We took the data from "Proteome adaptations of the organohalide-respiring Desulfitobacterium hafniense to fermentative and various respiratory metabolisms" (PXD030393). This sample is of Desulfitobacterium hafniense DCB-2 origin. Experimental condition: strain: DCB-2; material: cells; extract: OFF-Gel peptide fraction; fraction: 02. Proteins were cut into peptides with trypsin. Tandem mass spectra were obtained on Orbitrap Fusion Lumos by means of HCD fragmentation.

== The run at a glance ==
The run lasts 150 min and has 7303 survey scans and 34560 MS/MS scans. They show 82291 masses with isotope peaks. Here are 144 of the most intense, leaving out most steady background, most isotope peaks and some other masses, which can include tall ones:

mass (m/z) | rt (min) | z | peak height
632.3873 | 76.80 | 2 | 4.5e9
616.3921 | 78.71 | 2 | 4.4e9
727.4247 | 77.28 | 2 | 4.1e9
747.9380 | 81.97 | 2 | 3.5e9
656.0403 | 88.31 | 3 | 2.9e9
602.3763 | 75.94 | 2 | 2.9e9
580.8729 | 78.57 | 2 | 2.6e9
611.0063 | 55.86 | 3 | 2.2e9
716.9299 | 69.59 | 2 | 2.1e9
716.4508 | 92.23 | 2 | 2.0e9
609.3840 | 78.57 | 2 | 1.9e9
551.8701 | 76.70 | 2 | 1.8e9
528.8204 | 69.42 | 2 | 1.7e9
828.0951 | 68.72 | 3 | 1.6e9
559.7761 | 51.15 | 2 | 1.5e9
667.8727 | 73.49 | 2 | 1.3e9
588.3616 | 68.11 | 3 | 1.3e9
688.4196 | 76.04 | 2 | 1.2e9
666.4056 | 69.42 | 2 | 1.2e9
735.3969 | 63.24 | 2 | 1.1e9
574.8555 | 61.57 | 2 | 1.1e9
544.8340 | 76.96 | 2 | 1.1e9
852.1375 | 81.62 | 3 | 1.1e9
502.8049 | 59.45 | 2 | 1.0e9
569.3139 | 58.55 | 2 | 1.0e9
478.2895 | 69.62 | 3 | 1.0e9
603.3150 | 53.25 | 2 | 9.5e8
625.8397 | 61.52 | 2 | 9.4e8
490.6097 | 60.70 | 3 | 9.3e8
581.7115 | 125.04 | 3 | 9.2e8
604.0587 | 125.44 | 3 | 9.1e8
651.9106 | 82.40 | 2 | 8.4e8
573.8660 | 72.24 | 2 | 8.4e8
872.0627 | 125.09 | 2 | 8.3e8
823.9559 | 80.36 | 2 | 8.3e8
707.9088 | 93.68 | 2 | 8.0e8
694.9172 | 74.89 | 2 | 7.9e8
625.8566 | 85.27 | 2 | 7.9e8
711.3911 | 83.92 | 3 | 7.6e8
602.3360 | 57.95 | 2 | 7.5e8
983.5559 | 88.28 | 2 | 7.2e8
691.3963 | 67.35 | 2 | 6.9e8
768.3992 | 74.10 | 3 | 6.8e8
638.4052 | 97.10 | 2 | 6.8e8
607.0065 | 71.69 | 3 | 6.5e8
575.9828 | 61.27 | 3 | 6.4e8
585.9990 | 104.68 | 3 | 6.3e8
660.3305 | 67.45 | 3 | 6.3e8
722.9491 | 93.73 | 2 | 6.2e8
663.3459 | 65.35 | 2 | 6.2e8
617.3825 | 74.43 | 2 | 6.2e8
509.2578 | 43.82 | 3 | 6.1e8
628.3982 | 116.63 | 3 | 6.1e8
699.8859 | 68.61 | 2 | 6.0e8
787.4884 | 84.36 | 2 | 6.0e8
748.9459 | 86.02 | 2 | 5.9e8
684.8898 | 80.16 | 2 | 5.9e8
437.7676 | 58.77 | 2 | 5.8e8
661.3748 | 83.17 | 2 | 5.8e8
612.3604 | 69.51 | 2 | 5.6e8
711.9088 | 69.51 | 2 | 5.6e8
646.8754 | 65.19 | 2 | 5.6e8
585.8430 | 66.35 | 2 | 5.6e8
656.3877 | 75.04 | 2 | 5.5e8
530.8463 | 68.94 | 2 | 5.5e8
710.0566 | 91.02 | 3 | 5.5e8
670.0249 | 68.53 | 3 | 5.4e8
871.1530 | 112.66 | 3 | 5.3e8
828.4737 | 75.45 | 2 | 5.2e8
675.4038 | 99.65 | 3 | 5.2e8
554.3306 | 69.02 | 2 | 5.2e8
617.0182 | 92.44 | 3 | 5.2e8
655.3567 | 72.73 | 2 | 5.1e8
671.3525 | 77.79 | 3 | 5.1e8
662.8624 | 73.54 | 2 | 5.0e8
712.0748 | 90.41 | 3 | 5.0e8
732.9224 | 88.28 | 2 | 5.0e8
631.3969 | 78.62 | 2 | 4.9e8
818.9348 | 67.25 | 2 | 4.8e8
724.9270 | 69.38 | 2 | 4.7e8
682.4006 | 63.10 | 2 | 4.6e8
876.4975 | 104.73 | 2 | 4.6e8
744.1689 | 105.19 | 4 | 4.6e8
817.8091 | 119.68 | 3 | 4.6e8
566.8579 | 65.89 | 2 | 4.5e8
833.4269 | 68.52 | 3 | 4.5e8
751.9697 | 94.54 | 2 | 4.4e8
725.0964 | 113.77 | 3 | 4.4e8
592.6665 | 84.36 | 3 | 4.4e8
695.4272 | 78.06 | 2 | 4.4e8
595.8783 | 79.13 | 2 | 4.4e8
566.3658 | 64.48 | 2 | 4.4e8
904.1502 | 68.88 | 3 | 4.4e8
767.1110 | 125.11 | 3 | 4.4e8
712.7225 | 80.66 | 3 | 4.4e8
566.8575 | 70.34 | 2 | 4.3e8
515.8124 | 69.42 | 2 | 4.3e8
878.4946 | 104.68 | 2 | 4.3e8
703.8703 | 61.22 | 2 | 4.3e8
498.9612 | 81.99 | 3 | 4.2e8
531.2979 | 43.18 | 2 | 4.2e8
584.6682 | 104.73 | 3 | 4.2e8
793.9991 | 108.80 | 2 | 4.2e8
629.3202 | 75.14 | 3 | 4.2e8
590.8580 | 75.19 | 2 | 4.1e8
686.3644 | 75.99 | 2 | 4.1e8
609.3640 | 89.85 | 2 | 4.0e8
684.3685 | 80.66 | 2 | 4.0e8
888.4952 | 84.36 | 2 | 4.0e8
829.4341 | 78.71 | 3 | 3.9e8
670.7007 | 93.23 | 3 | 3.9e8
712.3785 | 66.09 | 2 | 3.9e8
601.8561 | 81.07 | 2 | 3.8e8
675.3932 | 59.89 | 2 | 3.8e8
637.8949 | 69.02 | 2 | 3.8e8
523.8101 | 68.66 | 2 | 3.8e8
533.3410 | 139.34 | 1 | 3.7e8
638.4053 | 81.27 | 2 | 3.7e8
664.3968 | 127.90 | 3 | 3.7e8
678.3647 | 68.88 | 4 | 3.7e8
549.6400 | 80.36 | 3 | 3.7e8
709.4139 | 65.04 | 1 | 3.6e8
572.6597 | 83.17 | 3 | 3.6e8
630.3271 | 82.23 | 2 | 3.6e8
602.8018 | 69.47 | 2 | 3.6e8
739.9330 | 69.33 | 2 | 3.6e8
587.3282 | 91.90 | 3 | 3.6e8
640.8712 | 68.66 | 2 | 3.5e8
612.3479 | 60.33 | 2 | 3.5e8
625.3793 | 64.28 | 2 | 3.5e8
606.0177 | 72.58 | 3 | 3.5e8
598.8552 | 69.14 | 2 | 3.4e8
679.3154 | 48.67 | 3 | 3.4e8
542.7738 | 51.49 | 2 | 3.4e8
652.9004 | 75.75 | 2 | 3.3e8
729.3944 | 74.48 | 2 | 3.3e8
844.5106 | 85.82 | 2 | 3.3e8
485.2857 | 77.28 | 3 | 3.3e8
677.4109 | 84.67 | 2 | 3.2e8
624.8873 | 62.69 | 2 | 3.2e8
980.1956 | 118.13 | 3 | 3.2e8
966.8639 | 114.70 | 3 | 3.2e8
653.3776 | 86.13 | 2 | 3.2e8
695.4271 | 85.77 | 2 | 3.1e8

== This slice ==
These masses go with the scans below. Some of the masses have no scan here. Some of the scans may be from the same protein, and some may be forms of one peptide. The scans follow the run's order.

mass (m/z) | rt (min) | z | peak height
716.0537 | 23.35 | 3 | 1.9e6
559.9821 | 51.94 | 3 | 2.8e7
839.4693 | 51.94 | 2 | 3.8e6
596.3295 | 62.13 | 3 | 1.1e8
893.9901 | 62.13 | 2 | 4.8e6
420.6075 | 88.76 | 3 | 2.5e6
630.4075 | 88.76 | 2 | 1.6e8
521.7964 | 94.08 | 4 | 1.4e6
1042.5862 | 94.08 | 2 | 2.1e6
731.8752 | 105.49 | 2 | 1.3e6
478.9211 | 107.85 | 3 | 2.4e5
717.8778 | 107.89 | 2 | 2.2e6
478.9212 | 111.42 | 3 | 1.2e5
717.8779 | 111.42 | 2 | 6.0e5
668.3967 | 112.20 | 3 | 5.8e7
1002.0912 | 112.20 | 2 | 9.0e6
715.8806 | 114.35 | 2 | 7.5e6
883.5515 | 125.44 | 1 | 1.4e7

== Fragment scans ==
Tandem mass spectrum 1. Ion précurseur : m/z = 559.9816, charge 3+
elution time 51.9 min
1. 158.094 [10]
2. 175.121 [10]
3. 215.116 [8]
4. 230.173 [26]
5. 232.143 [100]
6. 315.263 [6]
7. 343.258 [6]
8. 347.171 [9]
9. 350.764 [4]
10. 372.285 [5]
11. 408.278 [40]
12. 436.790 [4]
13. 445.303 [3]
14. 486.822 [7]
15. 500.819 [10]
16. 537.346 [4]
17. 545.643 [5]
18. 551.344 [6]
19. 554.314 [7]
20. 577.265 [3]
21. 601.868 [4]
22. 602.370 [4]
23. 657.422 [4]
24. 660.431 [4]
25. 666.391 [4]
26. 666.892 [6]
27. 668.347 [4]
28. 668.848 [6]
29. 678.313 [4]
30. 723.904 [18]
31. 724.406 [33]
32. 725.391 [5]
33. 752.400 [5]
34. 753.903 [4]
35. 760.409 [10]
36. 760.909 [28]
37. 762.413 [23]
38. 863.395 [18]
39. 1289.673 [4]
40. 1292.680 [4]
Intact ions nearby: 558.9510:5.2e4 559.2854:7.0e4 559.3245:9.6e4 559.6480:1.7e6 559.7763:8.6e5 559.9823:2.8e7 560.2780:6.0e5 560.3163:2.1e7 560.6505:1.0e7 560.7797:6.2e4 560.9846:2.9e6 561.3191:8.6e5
Peaks accounted for: 175.12 y1, 232.14 y2, 347.17 y3, 577.27 y5, 678.31 y6, 863.40 y8, 668.35 y10^2, 343.26 b1, 350.76 b2^2, 408.28 b3^2, 436.79 b4^2, 500.82 b5^2, 551.34 b6^2, 601.87 b7^2, 666.39 b8^2, 723.90 b9^2, 158.09 y1-NH3, 215.12 y2-NH3, 315.26 a1, 554.31 parent-NH3^3, 230.17 whole tag, 602.37 b7^2+i, 666.89 b8^2+i, 668.85 y10^2+i
Putative peptide: [TMT6plex]-IK[TMT6plex]DGQTTEDGR
Match probability: 99%
From: NADH dehydrogenase (Ubiquinone) 24 kDa subunit (Dhaf_1396, B8G2D4)

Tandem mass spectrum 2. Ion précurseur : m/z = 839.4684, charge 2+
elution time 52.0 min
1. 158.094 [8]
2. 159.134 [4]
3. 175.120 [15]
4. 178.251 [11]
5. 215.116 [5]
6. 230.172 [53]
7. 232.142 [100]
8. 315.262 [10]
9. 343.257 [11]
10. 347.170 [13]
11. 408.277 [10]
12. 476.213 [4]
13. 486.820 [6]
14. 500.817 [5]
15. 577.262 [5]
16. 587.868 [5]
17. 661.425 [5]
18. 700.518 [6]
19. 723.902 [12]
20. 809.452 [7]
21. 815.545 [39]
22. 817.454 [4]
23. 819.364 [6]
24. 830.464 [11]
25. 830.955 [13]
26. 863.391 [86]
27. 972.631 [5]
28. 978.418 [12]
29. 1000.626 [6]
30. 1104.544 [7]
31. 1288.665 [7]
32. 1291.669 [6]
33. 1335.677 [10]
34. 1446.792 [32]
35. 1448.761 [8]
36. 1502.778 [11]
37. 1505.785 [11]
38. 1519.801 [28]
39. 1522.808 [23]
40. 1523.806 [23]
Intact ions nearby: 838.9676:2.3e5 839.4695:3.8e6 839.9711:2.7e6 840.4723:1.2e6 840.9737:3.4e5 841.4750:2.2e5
The same neutral mass as scan 1, in a different charge state and at about the same time. Shared peaks include scan 1's b1, b5^2, b9^2, y1, y2, y3, y5 and y8.
Peaks accounted for: 175.12 y1, 232.14 y2, 347.17 y3, 476.21 y4, 577.26 y5, 863.39 y8, 978.42 y9, 1335.68 y10, 343.26 b1, 700.52 b2, 815.55 b3, 1000.63 b5, 500.82 b5^2, 1446.79 b9, 723.90 b9^2, 158.09 y1-NH3, 215.12 y2-NH3, 315.26 a1, 972.63 a5, 830.46 parent-H2O^2, 830.96 parent-NH3^2, 230.17 whole tag
Putative peptide: [TMT6plex]-IK[TMT6plex]DGQTTEDGR
Match probability: 99%
From: NADH dehydrogenase (Ubiquinone) 24 kDa subunit (Dhaf_1396, B8G2D4)

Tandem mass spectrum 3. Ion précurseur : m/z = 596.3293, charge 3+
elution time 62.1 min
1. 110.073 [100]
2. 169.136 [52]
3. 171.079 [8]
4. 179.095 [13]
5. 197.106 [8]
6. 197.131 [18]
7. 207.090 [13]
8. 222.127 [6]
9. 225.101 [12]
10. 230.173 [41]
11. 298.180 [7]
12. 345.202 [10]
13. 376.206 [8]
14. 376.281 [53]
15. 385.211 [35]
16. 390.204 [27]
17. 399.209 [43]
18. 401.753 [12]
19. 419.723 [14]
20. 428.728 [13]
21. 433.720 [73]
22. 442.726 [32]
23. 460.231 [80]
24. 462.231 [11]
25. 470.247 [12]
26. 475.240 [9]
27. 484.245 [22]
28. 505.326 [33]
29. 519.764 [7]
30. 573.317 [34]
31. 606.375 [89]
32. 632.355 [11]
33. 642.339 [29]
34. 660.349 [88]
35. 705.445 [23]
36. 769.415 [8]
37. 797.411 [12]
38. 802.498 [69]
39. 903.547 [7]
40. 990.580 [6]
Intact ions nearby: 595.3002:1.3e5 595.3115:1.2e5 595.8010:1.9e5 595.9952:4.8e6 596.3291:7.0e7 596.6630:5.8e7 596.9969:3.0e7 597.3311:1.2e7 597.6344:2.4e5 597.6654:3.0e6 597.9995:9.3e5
Peaks accounted for: 376.28 y1, 505.33 y2, 606.38 y3, 705.45 y4, 802.50 y5, 401.75 y5^2, 903.55 y6, 990.58 y7, 345.20 b1, 460.23 b2, 573.32 b3, 660.35 b4, 797.41 b5, 399.21 b5^2, 442.73 b6^2, 642.34 b4-H2O, 390.20 b5-H2O^2, 433.72 b6-H2O^2, 484.25 b7-H2O^2, 632.36 a4, 769.42 a5, 169.14 int. PV-CO, 197.11 int. SH-CO, 197.13 int. PV, 207.09 int. SH-H2O, 225.10 int. SH, 298.18 int. TPV, 385.21 int. STPV, 110.07 immonium H, 230.17 whole tag
Putative peptide: [TMT6plex]-DDISHSTPVTEK[TMT6plex]
Match probability: 99%
From: Reductive dehalogenase (Dhaf_0713, B8FVZ1)

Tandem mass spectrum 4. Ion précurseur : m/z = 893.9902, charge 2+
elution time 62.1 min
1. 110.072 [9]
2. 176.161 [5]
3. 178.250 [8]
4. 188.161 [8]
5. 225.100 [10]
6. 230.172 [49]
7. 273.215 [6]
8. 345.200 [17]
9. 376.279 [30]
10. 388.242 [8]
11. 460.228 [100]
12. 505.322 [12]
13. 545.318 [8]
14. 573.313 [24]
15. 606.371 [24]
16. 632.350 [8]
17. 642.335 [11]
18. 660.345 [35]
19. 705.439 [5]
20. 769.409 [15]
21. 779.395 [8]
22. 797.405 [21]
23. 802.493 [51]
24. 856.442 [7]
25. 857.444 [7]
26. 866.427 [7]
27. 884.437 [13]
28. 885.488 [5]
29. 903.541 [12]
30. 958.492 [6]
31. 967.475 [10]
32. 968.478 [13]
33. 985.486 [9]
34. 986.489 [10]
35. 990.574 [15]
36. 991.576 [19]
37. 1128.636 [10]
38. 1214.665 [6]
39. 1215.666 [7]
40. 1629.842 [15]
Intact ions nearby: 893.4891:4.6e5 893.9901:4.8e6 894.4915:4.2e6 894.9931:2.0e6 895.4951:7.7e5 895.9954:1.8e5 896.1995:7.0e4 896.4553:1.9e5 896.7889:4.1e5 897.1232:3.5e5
Same neutral mass as scan 3, at another charge and at about the same time. Recurring here: scan 3's b5, y1, y2, y3, y4, y5, y6 and y7.
Peaks accounted for: 376.28 y1, 505.32 y2, 606.37 y3, 705.44 y4, 802.49 y5, 903.54 y6, 990.57 y7, 1214.67 y9, 345.20 b1, 460.23 b2, 573.31 b3, 660.35 b4, 797.41 b5, 884.44 b6, 985.49 b7, 642.34 b4-H2O, 779.40 b5-H2O, 866.43 b6-H2O, 967.48 b7-H2O, 545.32 a3, 632.35 a4, 769.41 a5, 856.44 a6, 225.10 int. SH, 110.07 immonium H, 230.17 whole tag, 857.44 a6+i, 986.49 b7+i, 1215.67 y9+i
Putative peptide: [TMT6plex]-DDISHSTPVTEK[TMT6plex]
Match probability: 99%
From: Reductive dehalogenase (Dhaf_0713, B8FVZ1)

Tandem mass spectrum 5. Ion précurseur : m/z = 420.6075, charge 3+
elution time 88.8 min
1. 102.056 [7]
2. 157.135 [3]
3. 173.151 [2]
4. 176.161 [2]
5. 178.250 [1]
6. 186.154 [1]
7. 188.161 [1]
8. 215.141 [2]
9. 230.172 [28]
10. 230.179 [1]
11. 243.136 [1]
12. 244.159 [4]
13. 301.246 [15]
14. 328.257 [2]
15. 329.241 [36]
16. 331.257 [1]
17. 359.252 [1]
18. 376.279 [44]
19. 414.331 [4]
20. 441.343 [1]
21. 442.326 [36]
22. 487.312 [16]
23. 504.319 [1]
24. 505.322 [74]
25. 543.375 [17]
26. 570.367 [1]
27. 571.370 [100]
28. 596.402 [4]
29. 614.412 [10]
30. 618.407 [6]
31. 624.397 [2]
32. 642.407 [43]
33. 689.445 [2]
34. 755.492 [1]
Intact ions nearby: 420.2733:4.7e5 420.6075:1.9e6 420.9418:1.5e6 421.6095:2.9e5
Peaks accounted for: 376.28 y1, 505.32 y2, 618.41 y3, 689.45 y4, 329.24 b1, 442.33 b2, 571.37 b3, 642.41 b4, 755.49 b5, 359.25 y1-NH3, 487.31 y2-H2O, 244.16 y2-H2O^2, 624.40 b4-H2O, 301.25 a1, 414.33 a2, 543.38 a3, 614.41 a4, 215.14 int. LE-CO, 243.14 int. LE, 102.06 immonium E, 230.17 whole tag
Putative peptide: [TMT6plex]-VLEAIEK[TMT6plex]
Match probability: 90%
Other possibilities: [TMT6plex]-VIEALEK[TMT6plex] (confidence 5%)
From: NADH dehydrogenase (Ubiquinone) 24 kDa subunit (Dhaf_1396, B8G2D4)

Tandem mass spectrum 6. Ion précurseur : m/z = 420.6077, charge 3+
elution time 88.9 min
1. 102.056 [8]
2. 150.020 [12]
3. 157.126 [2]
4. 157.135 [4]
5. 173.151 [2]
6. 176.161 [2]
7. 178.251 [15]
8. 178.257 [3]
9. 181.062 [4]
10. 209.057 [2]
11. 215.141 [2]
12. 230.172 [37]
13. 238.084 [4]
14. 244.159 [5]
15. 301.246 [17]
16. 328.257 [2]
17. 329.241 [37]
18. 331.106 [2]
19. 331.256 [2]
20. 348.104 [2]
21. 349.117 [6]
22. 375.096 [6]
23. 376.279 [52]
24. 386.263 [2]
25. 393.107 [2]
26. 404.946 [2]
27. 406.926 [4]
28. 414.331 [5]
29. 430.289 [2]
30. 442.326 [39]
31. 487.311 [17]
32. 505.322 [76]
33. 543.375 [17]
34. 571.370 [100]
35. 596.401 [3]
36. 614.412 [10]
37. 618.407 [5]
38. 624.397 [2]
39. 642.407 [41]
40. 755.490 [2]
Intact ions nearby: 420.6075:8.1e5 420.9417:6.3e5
The same precursor as scan 5 and at about the same time. Shared peaks include scan 5's b1, b2, b3, b4, b5, y1, y2 and y3.
Peaks accounted for: 376.28 y1, 505.32 y2, 618.41 y3, 329.24 b1, 442.33 b2, 571.37 b3, 642.41 b4, 755.49 b5, 487.31 y2-H2O, 244.16 y2-H2O^2, 624.40 b4-H2O, 301.25 a1, 414.33 a2, 543.38 a3, 614.41 a4, 102.06 immonium E, 230.17 whole tag
Putative peptide: [TMT6plex]-VLEAIEK[TMT6plex]
Match probability: 90%
Other possibilities: [TMT6plex]-VIEALEK[TMT6plex] (confidence 5%)
From: NADH dehydrogenase (Ubiquinone) 24 kDa subunit (Dhaf_1396, B8G2D4)

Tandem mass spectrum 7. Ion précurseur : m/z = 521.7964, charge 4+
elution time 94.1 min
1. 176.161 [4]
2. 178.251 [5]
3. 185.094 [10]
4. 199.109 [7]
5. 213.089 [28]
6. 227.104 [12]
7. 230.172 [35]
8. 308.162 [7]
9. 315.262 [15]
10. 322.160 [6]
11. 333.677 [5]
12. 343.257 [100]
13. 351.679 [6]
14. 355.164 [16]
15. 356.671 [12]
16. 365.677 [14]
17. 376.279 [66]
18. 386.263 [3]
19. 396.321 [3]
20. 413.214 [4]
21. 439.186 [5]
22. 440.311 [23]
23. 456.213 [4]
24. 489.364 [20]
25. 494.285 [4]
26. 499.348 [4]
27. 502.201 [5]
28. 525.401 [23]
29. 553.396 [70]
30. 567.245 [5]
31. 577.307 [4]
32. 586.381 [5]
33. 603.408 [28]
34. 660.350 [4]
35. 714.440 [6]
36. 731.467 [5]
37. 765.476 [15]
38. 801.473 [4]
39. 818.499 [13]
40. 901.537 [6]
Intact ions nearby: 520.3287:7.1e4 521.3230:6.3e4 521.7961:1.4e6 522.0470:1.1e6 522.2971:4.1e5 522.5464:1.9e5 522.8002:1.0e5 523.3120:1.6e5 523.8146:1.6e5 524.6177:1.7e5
Peaks accounted for: 376.28 y1, 489.36 y2, 603.41 y3, 731.47 y4, 818.50 y5, 660.35 y9^2, 343.26 b1, 440.31 b2, 553.40 b3, 765.48 b5, 586.38 y3-NH3, 714.44 y4-NH3, 801.47 y5-NH3, 901.54 y6-CH4SO, 315.26 a1, 525.40 a3, 185.09 int. PD-CO, 199.11 int. PE-CO, 213.09 int. PD, 227.10 int. PE, 355.16 int. PEQ, 439.19 int. PDPE, 502.20 int. PEQM[Oxidation], 567.25 int. PDPEQ, 230.17 whole tag
Putative peptide: [TMT6plex]-LPIPDPEQM[Oxidation]SQNIK[TMT6plex]
Match probability: 99%
From: Reductive dehalogenase (Dhaf_0713, B8FVZ1)

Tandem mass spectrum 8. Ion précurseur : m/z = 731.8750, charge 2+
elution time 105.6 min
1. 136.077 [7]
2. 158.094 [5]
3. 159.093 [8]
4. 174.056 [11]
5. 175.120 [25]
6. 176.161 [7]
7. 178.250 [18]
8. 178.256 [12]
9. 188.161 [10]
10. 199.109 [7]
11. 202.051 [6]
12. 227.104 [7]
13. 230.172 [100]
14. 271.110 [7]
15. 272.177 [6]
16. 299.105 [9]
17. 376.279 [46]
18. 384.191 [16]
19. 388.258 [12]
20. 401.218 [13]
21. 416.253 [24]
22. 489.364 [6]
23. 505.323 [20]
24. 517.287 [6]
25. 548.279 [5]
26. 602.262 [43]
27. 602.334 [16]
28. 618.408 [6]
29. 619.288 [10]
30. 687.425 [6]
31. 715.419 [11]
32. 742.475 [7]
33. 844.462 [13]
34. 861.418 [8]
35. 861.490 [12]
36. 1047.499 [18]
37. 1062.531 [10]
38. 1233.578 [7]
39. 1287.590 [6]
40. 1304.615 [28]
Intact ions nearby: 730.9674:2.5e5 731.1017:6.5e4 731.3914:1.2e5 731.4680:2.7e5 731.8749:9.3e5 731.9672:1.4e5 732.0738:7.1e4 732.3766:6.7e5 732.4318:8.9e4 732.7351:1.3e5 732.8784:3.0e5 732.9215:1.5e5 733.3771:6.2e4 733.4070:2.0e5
Peaks accounted for: 175.12 y1, 401.22 y3, 619.29 y4, 861.42 y6, 1047.50 y7, 416.25 b1, 602.33 b2, 715.42 b3, 844.46 b4, 1062.53 b5, 158.09 y1-NH3, 384.19 y3-NH3, 602.26 y4-NH3, 388.26 a1, 687.43 a3, 199.11 int. PE-CO, 227.10 int. PE, 159.09 immonium W, 230.17 whole tag
Putative peptide: [TMT6plex]-WWLEW[Dioxidation]PER
Match probability: 90%
From: Reductive dehalogenase (Dhaf_0713, B8FVZ1)

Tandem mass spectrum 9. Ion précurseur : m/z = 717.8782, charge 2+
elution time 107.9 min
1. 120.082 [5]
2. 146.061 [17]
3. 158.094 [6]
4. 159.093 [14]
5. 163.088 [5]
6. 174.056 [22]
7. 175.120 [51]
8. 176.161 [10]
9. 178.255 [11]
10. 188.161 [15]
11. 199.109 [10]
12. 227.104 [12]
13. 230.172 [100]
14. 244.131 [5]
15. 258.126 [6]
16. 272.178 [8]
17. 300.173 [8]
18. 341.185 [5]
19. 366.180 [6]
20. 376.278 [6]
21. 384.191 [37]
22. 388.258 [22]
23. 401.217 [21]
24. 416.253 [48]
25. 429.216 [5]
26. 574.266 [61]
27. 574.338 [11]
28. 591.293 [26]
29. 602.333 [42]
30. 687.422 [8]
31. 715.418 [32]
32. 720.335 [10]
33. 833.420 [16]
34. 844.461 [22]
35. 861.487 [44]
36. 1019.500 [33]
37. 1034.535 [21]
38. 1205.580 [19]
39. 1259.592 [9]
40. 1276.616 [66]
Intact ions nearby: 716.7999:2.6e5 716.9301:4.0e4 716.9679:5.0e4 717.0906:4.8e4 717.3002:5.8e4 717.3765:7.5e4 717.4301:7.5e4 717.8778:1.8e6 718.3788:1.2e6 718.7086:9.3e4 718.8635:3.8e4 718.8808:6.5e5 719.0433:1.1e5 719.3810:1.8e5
Against scan 8, the neutral mass is about 27.99 Da lighter. Shared peaks include scan 8's b1, b2, b3, b4, y1 and y3. Shifted by that mass: scan 8's b5 to 1034.54, y4 to 591.29, y6 to 833.42, y7 to 1019.50.
Peaks accounted for: 175.12 y1, 401.22 y3, 591.29 y4, 720.34 y5, 833.42 y6, 1019.50 y7, 416.25 b1, 602.33 b2, 715.42 b3, 844.46 b4, 1034.54 b5, 158.09 y1-NH3, 384.19 y3-NH3, 574.27 y4-NH3, 388.26 a1, 574.34 a2, 687.42 a3, 199.11 int. PE-CO, 227.10 int. PE, 272.18 int. WL-CO, 300.17 int. WL, 429.22 int. WLE, 159.09 immonium W, 230.17 whole tag
Putative peptide: [TMT6plex]-WWLEW[Trp->Kynurenin]PER
Match probability: 90%
From: Reductive dehalogenase (Dhaf_0713, B8FVZ1)

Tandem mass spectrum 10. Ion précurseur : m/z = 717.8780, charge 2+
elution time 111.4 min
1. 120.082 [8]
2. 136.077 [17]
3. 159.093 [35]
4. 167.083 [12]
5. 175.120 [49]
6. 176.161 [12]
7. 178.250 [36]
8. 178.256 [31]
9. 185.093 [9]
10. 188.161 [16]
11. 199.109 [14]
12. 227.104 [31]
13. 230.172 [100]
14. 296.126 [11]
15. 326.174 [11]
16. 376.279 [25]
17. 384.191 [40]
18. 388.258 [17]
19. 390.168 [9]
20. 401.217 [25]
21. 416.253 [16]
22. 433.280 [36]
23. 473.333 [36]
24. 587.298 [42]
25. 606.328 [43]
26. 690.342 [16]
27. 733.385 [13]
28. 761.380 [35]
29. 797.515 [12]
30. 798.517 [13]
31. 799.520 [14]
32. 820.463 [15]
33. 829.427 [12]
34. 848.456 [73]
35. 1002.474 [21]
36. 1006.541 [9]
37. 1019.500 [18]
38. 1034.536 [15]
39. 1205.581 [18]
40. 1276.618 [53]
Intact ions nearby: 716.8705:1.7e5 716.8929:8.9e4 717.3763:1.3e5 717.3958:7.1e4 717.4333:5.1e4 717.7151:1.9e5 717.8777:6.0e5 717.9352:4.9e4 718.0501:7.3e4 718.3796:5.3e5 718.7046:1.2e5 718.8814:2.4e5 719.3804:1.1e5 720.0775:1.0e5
Same precursor as scan 9, but 4 min later. A modification may sit on another residue here, which would move the fragments between the two sites. The peaks in common include scan 9's b1, b5, y1, y3 and y7.
Peaks accounted for: 175.12 y1, 401.22 y3, 587.30 y4, 829.43 y6, 1019.50 y7, 416.25 b1, 606.33 b2, 848.46 b4, 1034.54 b5, 384.19 y3-NH3, 1002.47 y7-NH3, 388.26 a1, 820.46 a4, 1006.54 a5, 159.09 immonium W, 230.17 whole tag
Putative peptide: [TMT6plex]-WW[Trp->Kynurenin]LEWPER
Match probability: 90%
From: Reductive dehalogenase (Dhaf_0713, B8FVZ1)

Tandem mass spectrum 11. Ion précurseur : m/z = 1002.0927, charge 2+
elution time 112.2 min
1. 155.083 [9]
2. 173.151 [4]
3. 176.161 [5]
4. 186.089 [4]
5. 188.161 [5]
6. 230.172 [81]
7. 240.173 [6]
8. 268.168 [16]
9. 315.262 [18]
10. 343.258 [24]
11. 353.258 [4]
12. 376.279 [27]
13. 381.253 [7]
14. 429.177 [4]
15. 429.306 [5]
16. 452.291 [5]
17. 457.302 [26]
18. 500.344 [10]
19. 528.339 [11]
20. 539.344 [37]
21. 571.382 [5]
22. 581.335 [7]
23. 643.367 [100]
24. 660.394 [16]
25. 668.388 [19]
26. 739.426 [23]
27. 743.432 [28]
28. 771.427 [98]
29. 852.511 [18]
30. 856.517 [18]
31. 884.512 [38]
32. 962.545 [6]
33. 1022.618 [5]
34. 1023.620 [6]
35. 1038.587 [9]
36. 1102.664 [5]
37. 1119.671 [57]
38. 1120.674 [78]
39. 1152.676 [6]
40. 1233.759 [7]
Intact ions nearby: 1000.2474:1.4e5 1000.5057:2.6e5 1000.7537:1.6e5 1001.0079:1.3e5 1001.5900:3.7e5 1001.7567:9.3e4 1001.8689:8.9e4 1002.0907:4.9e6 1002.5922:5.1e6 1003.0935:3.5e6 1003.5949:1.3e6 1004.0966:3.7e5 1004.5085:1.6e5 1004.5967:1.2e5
Peaks accounted for: 376.28 y1, 539.34 y2, 668.39 y3, 739.43 y4, 852.51 y5, 1022.62 y7, 1119.67 y8, 343.26 b1, 457.30 b2, 528.34 b3, 643.37 b4, 771.43 b5, 884.51 b6, 1038.59 b8, 315.26 a1, 429.31 a2, 500.34 a3, 743.43 a5, 856.52 a6, 155.08 int. PG, 186.09 int. NA, 268.17 int. IPG, 381.25 int. IPGI, 429.18 int. NADQ, 452.29 int. PGILA, 581.34 int. PGILAE, 230.17 whole tag, 1023.62 y7+i, 1120.67 y8+i
Putative peptide: [TMT6plex]-LNADQIPGILAEYK[TMT6plex]
Match probability: 99%
From: NADH dehydrogenase (Ubiquinone) 24 kDa subunit (Dhaf_1396, B8G2D4)

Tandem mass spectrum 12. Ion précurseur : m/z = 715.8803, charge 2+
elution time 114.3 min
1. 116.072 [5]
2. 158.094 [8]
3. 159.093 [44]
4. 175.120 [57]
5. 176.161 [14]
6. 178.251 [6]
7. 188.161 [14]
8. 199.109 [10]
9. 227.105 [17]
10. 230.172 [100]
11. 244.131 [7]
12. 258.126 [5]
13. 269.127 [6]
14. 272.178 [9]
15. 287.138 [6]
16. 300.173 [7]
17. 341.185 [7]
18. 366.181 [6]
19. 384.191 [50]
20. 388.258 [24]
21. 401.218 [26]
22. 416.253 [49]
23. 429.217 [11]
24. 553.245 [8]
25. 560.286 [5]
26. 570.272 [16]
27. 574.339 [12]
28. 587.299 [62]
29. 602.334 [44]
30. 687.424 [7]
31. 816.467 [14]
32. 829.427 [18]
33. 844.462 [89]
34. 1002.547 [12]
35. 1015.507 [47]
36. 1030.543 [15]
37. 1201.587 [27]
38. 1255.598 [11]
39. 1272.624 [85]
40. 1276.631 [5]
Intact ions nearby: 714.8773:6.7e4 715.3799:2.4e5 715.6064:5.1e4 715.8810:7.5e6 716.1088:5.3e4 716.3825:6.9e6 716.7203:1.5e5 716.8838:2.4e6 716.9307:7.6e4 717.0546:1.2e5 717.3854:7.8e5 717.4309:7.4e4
Against scan 10, this peptide measures about 4.00 Da lighter. The peaks in common include scan 10's b1, y1, y3, y4 and y6. Shifted by that mass: that scan's b2 to 602.33, b4 to 844.46, b5 to 1030.54, y7 to 1015.51.
Peaks accounted for: 175.12 y1, 401.22 y3, 587.30 y4, 829.43 y6, 1015.51 y7, 416.25 b1, 602.33 b2, 844.46 b4, 1030.54 b5, 158.09 y1-NH3, 287.14 y2-NH3, 384.19 y3-NH3, 570.27 y4-NH3, 388.26 a1, 574.34 a2, 687.42 a3, 816.47 a4, 1002.55 a5, 199.11 int. PE-CO, 227.11 int. PE, 272.18 int. WL-CO, 300.17 int. WL, 429.22 int. WLE, 159.09 immonium W, 230.17 whole tag
Putative peptide: [TMT6plex]-WWLEWPER
Match probability: 98%
From: Reductive dehalogenase (Dhaf_0713, B8FVZ1)

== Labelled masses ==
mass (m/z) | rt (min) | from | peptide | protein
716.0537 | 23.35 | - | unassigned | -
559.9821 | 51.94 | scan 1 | [TMT6plex]-IK[TMT6plex]DGQTTEDGR | NADH dehydrogenase (Ubiquinone) 24 kDa subunit (B8G2D4)
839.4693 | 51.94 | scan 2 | [TMT6plex]-IK[TMT6plex]DGQTTEDGR | NADH dehydrogenase (Ubiquinone) 24 kDa subunit (B8G2D4)
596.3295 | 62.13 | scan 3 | [TMT6plex]-DDISHSTPVTEK[TMT6plex] | Reductive dehalogenase (B8FVZ1)
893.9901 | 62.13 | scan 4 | [TMT6plex]-DDISHSTPVTEK[TMT6plex] | Reductive dehalogenase (B8FVZ1)
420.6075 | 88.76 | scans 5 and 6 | [TMT6plex]-VLEAIEK[TMT6plex] | NADH dehydrogenase (Ubiquinone) 24 kDa subunit (B8G2D4)
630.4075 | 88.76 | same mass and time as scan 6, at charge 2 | [TMT6plex]-VLEAIEK[TMT6plex] | NADH dehydrogenase (Ubiquinone) 24 kDa subunit (B8G2D4)
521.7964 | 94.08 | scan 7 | [TMT6plex]-LPIPDPEQM[Oxidation]SQNIK[TMT6plex] | Reductive dehalogenase (B8FVZ1)
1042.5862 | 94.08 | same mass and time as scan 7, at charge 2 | [TMT6plex]-LPIPDPEQM[Oxidation]SQNIK[TMT6plex] | Reductive dehalogenase (B8FVZ1)
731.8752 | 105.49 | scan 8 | [TMT6plex]-WWLEW[Dioxidation]PER | Reductive dehalogenase (B8FVZ1)
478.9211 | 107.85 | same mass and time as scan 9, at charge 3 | [TMT6plex]-WWLEW[Trp->Kynurenin]PER | Reductive dehalogenase (B8FVZ1)
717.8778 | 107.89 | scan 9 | [TMT6plex]-WWLEW[Trp->Kynurenin]PER | Reductive dehalogenase (B8FVZ1)
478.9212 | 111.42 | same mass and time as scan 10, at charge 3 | [TMT6plex]-WW[Trp->Kynurenin]LEWPER | Reductive dehalogenase (B8FVZ1)
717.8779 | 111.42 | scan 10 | [TMT6plex]-WW[Trp->Kynurenin]LEWPER | Reductive dehalogenase (B8FVZ1)
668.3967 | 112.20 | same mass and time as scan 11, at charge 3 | [TMT6plex]-LNADQIPGILAEYK[TMT6plex] | NADH dehydrogenase (Ubiquinone) 24 kDa subunit (B8G2D4)
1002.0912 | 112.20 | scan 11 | [TMT6plex]-LNADQIPGILAEYK[TMT6plex] | NADH dehydrogenase (Ubiquinone) 24 kDa subunit (B8G2D4)
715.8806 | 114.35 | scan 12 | [TMT6plex]-WWLEWPER | Reductive dehalogenase (B8FVZ1)
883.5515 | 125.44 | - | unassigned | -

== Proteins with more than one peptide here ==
- Scans 1, 2, 5, 6 and 11: 3 peptides of NADH dehydrogenase (Ubiquinone) 24 kDa subunit (Dhaf_1396, B8G2D4). These scans cover residues 99-105, 109-119 and 147-160 of its 160 residues.
- Scans 3, 4, 7, 8, 9, 10 and 12: 3 peptides of Reductive dehalogenase (Dhaf_0713, B8FVZ1). These scans cover residues 160-173, 209-220 and 444-451 of its 458 residues.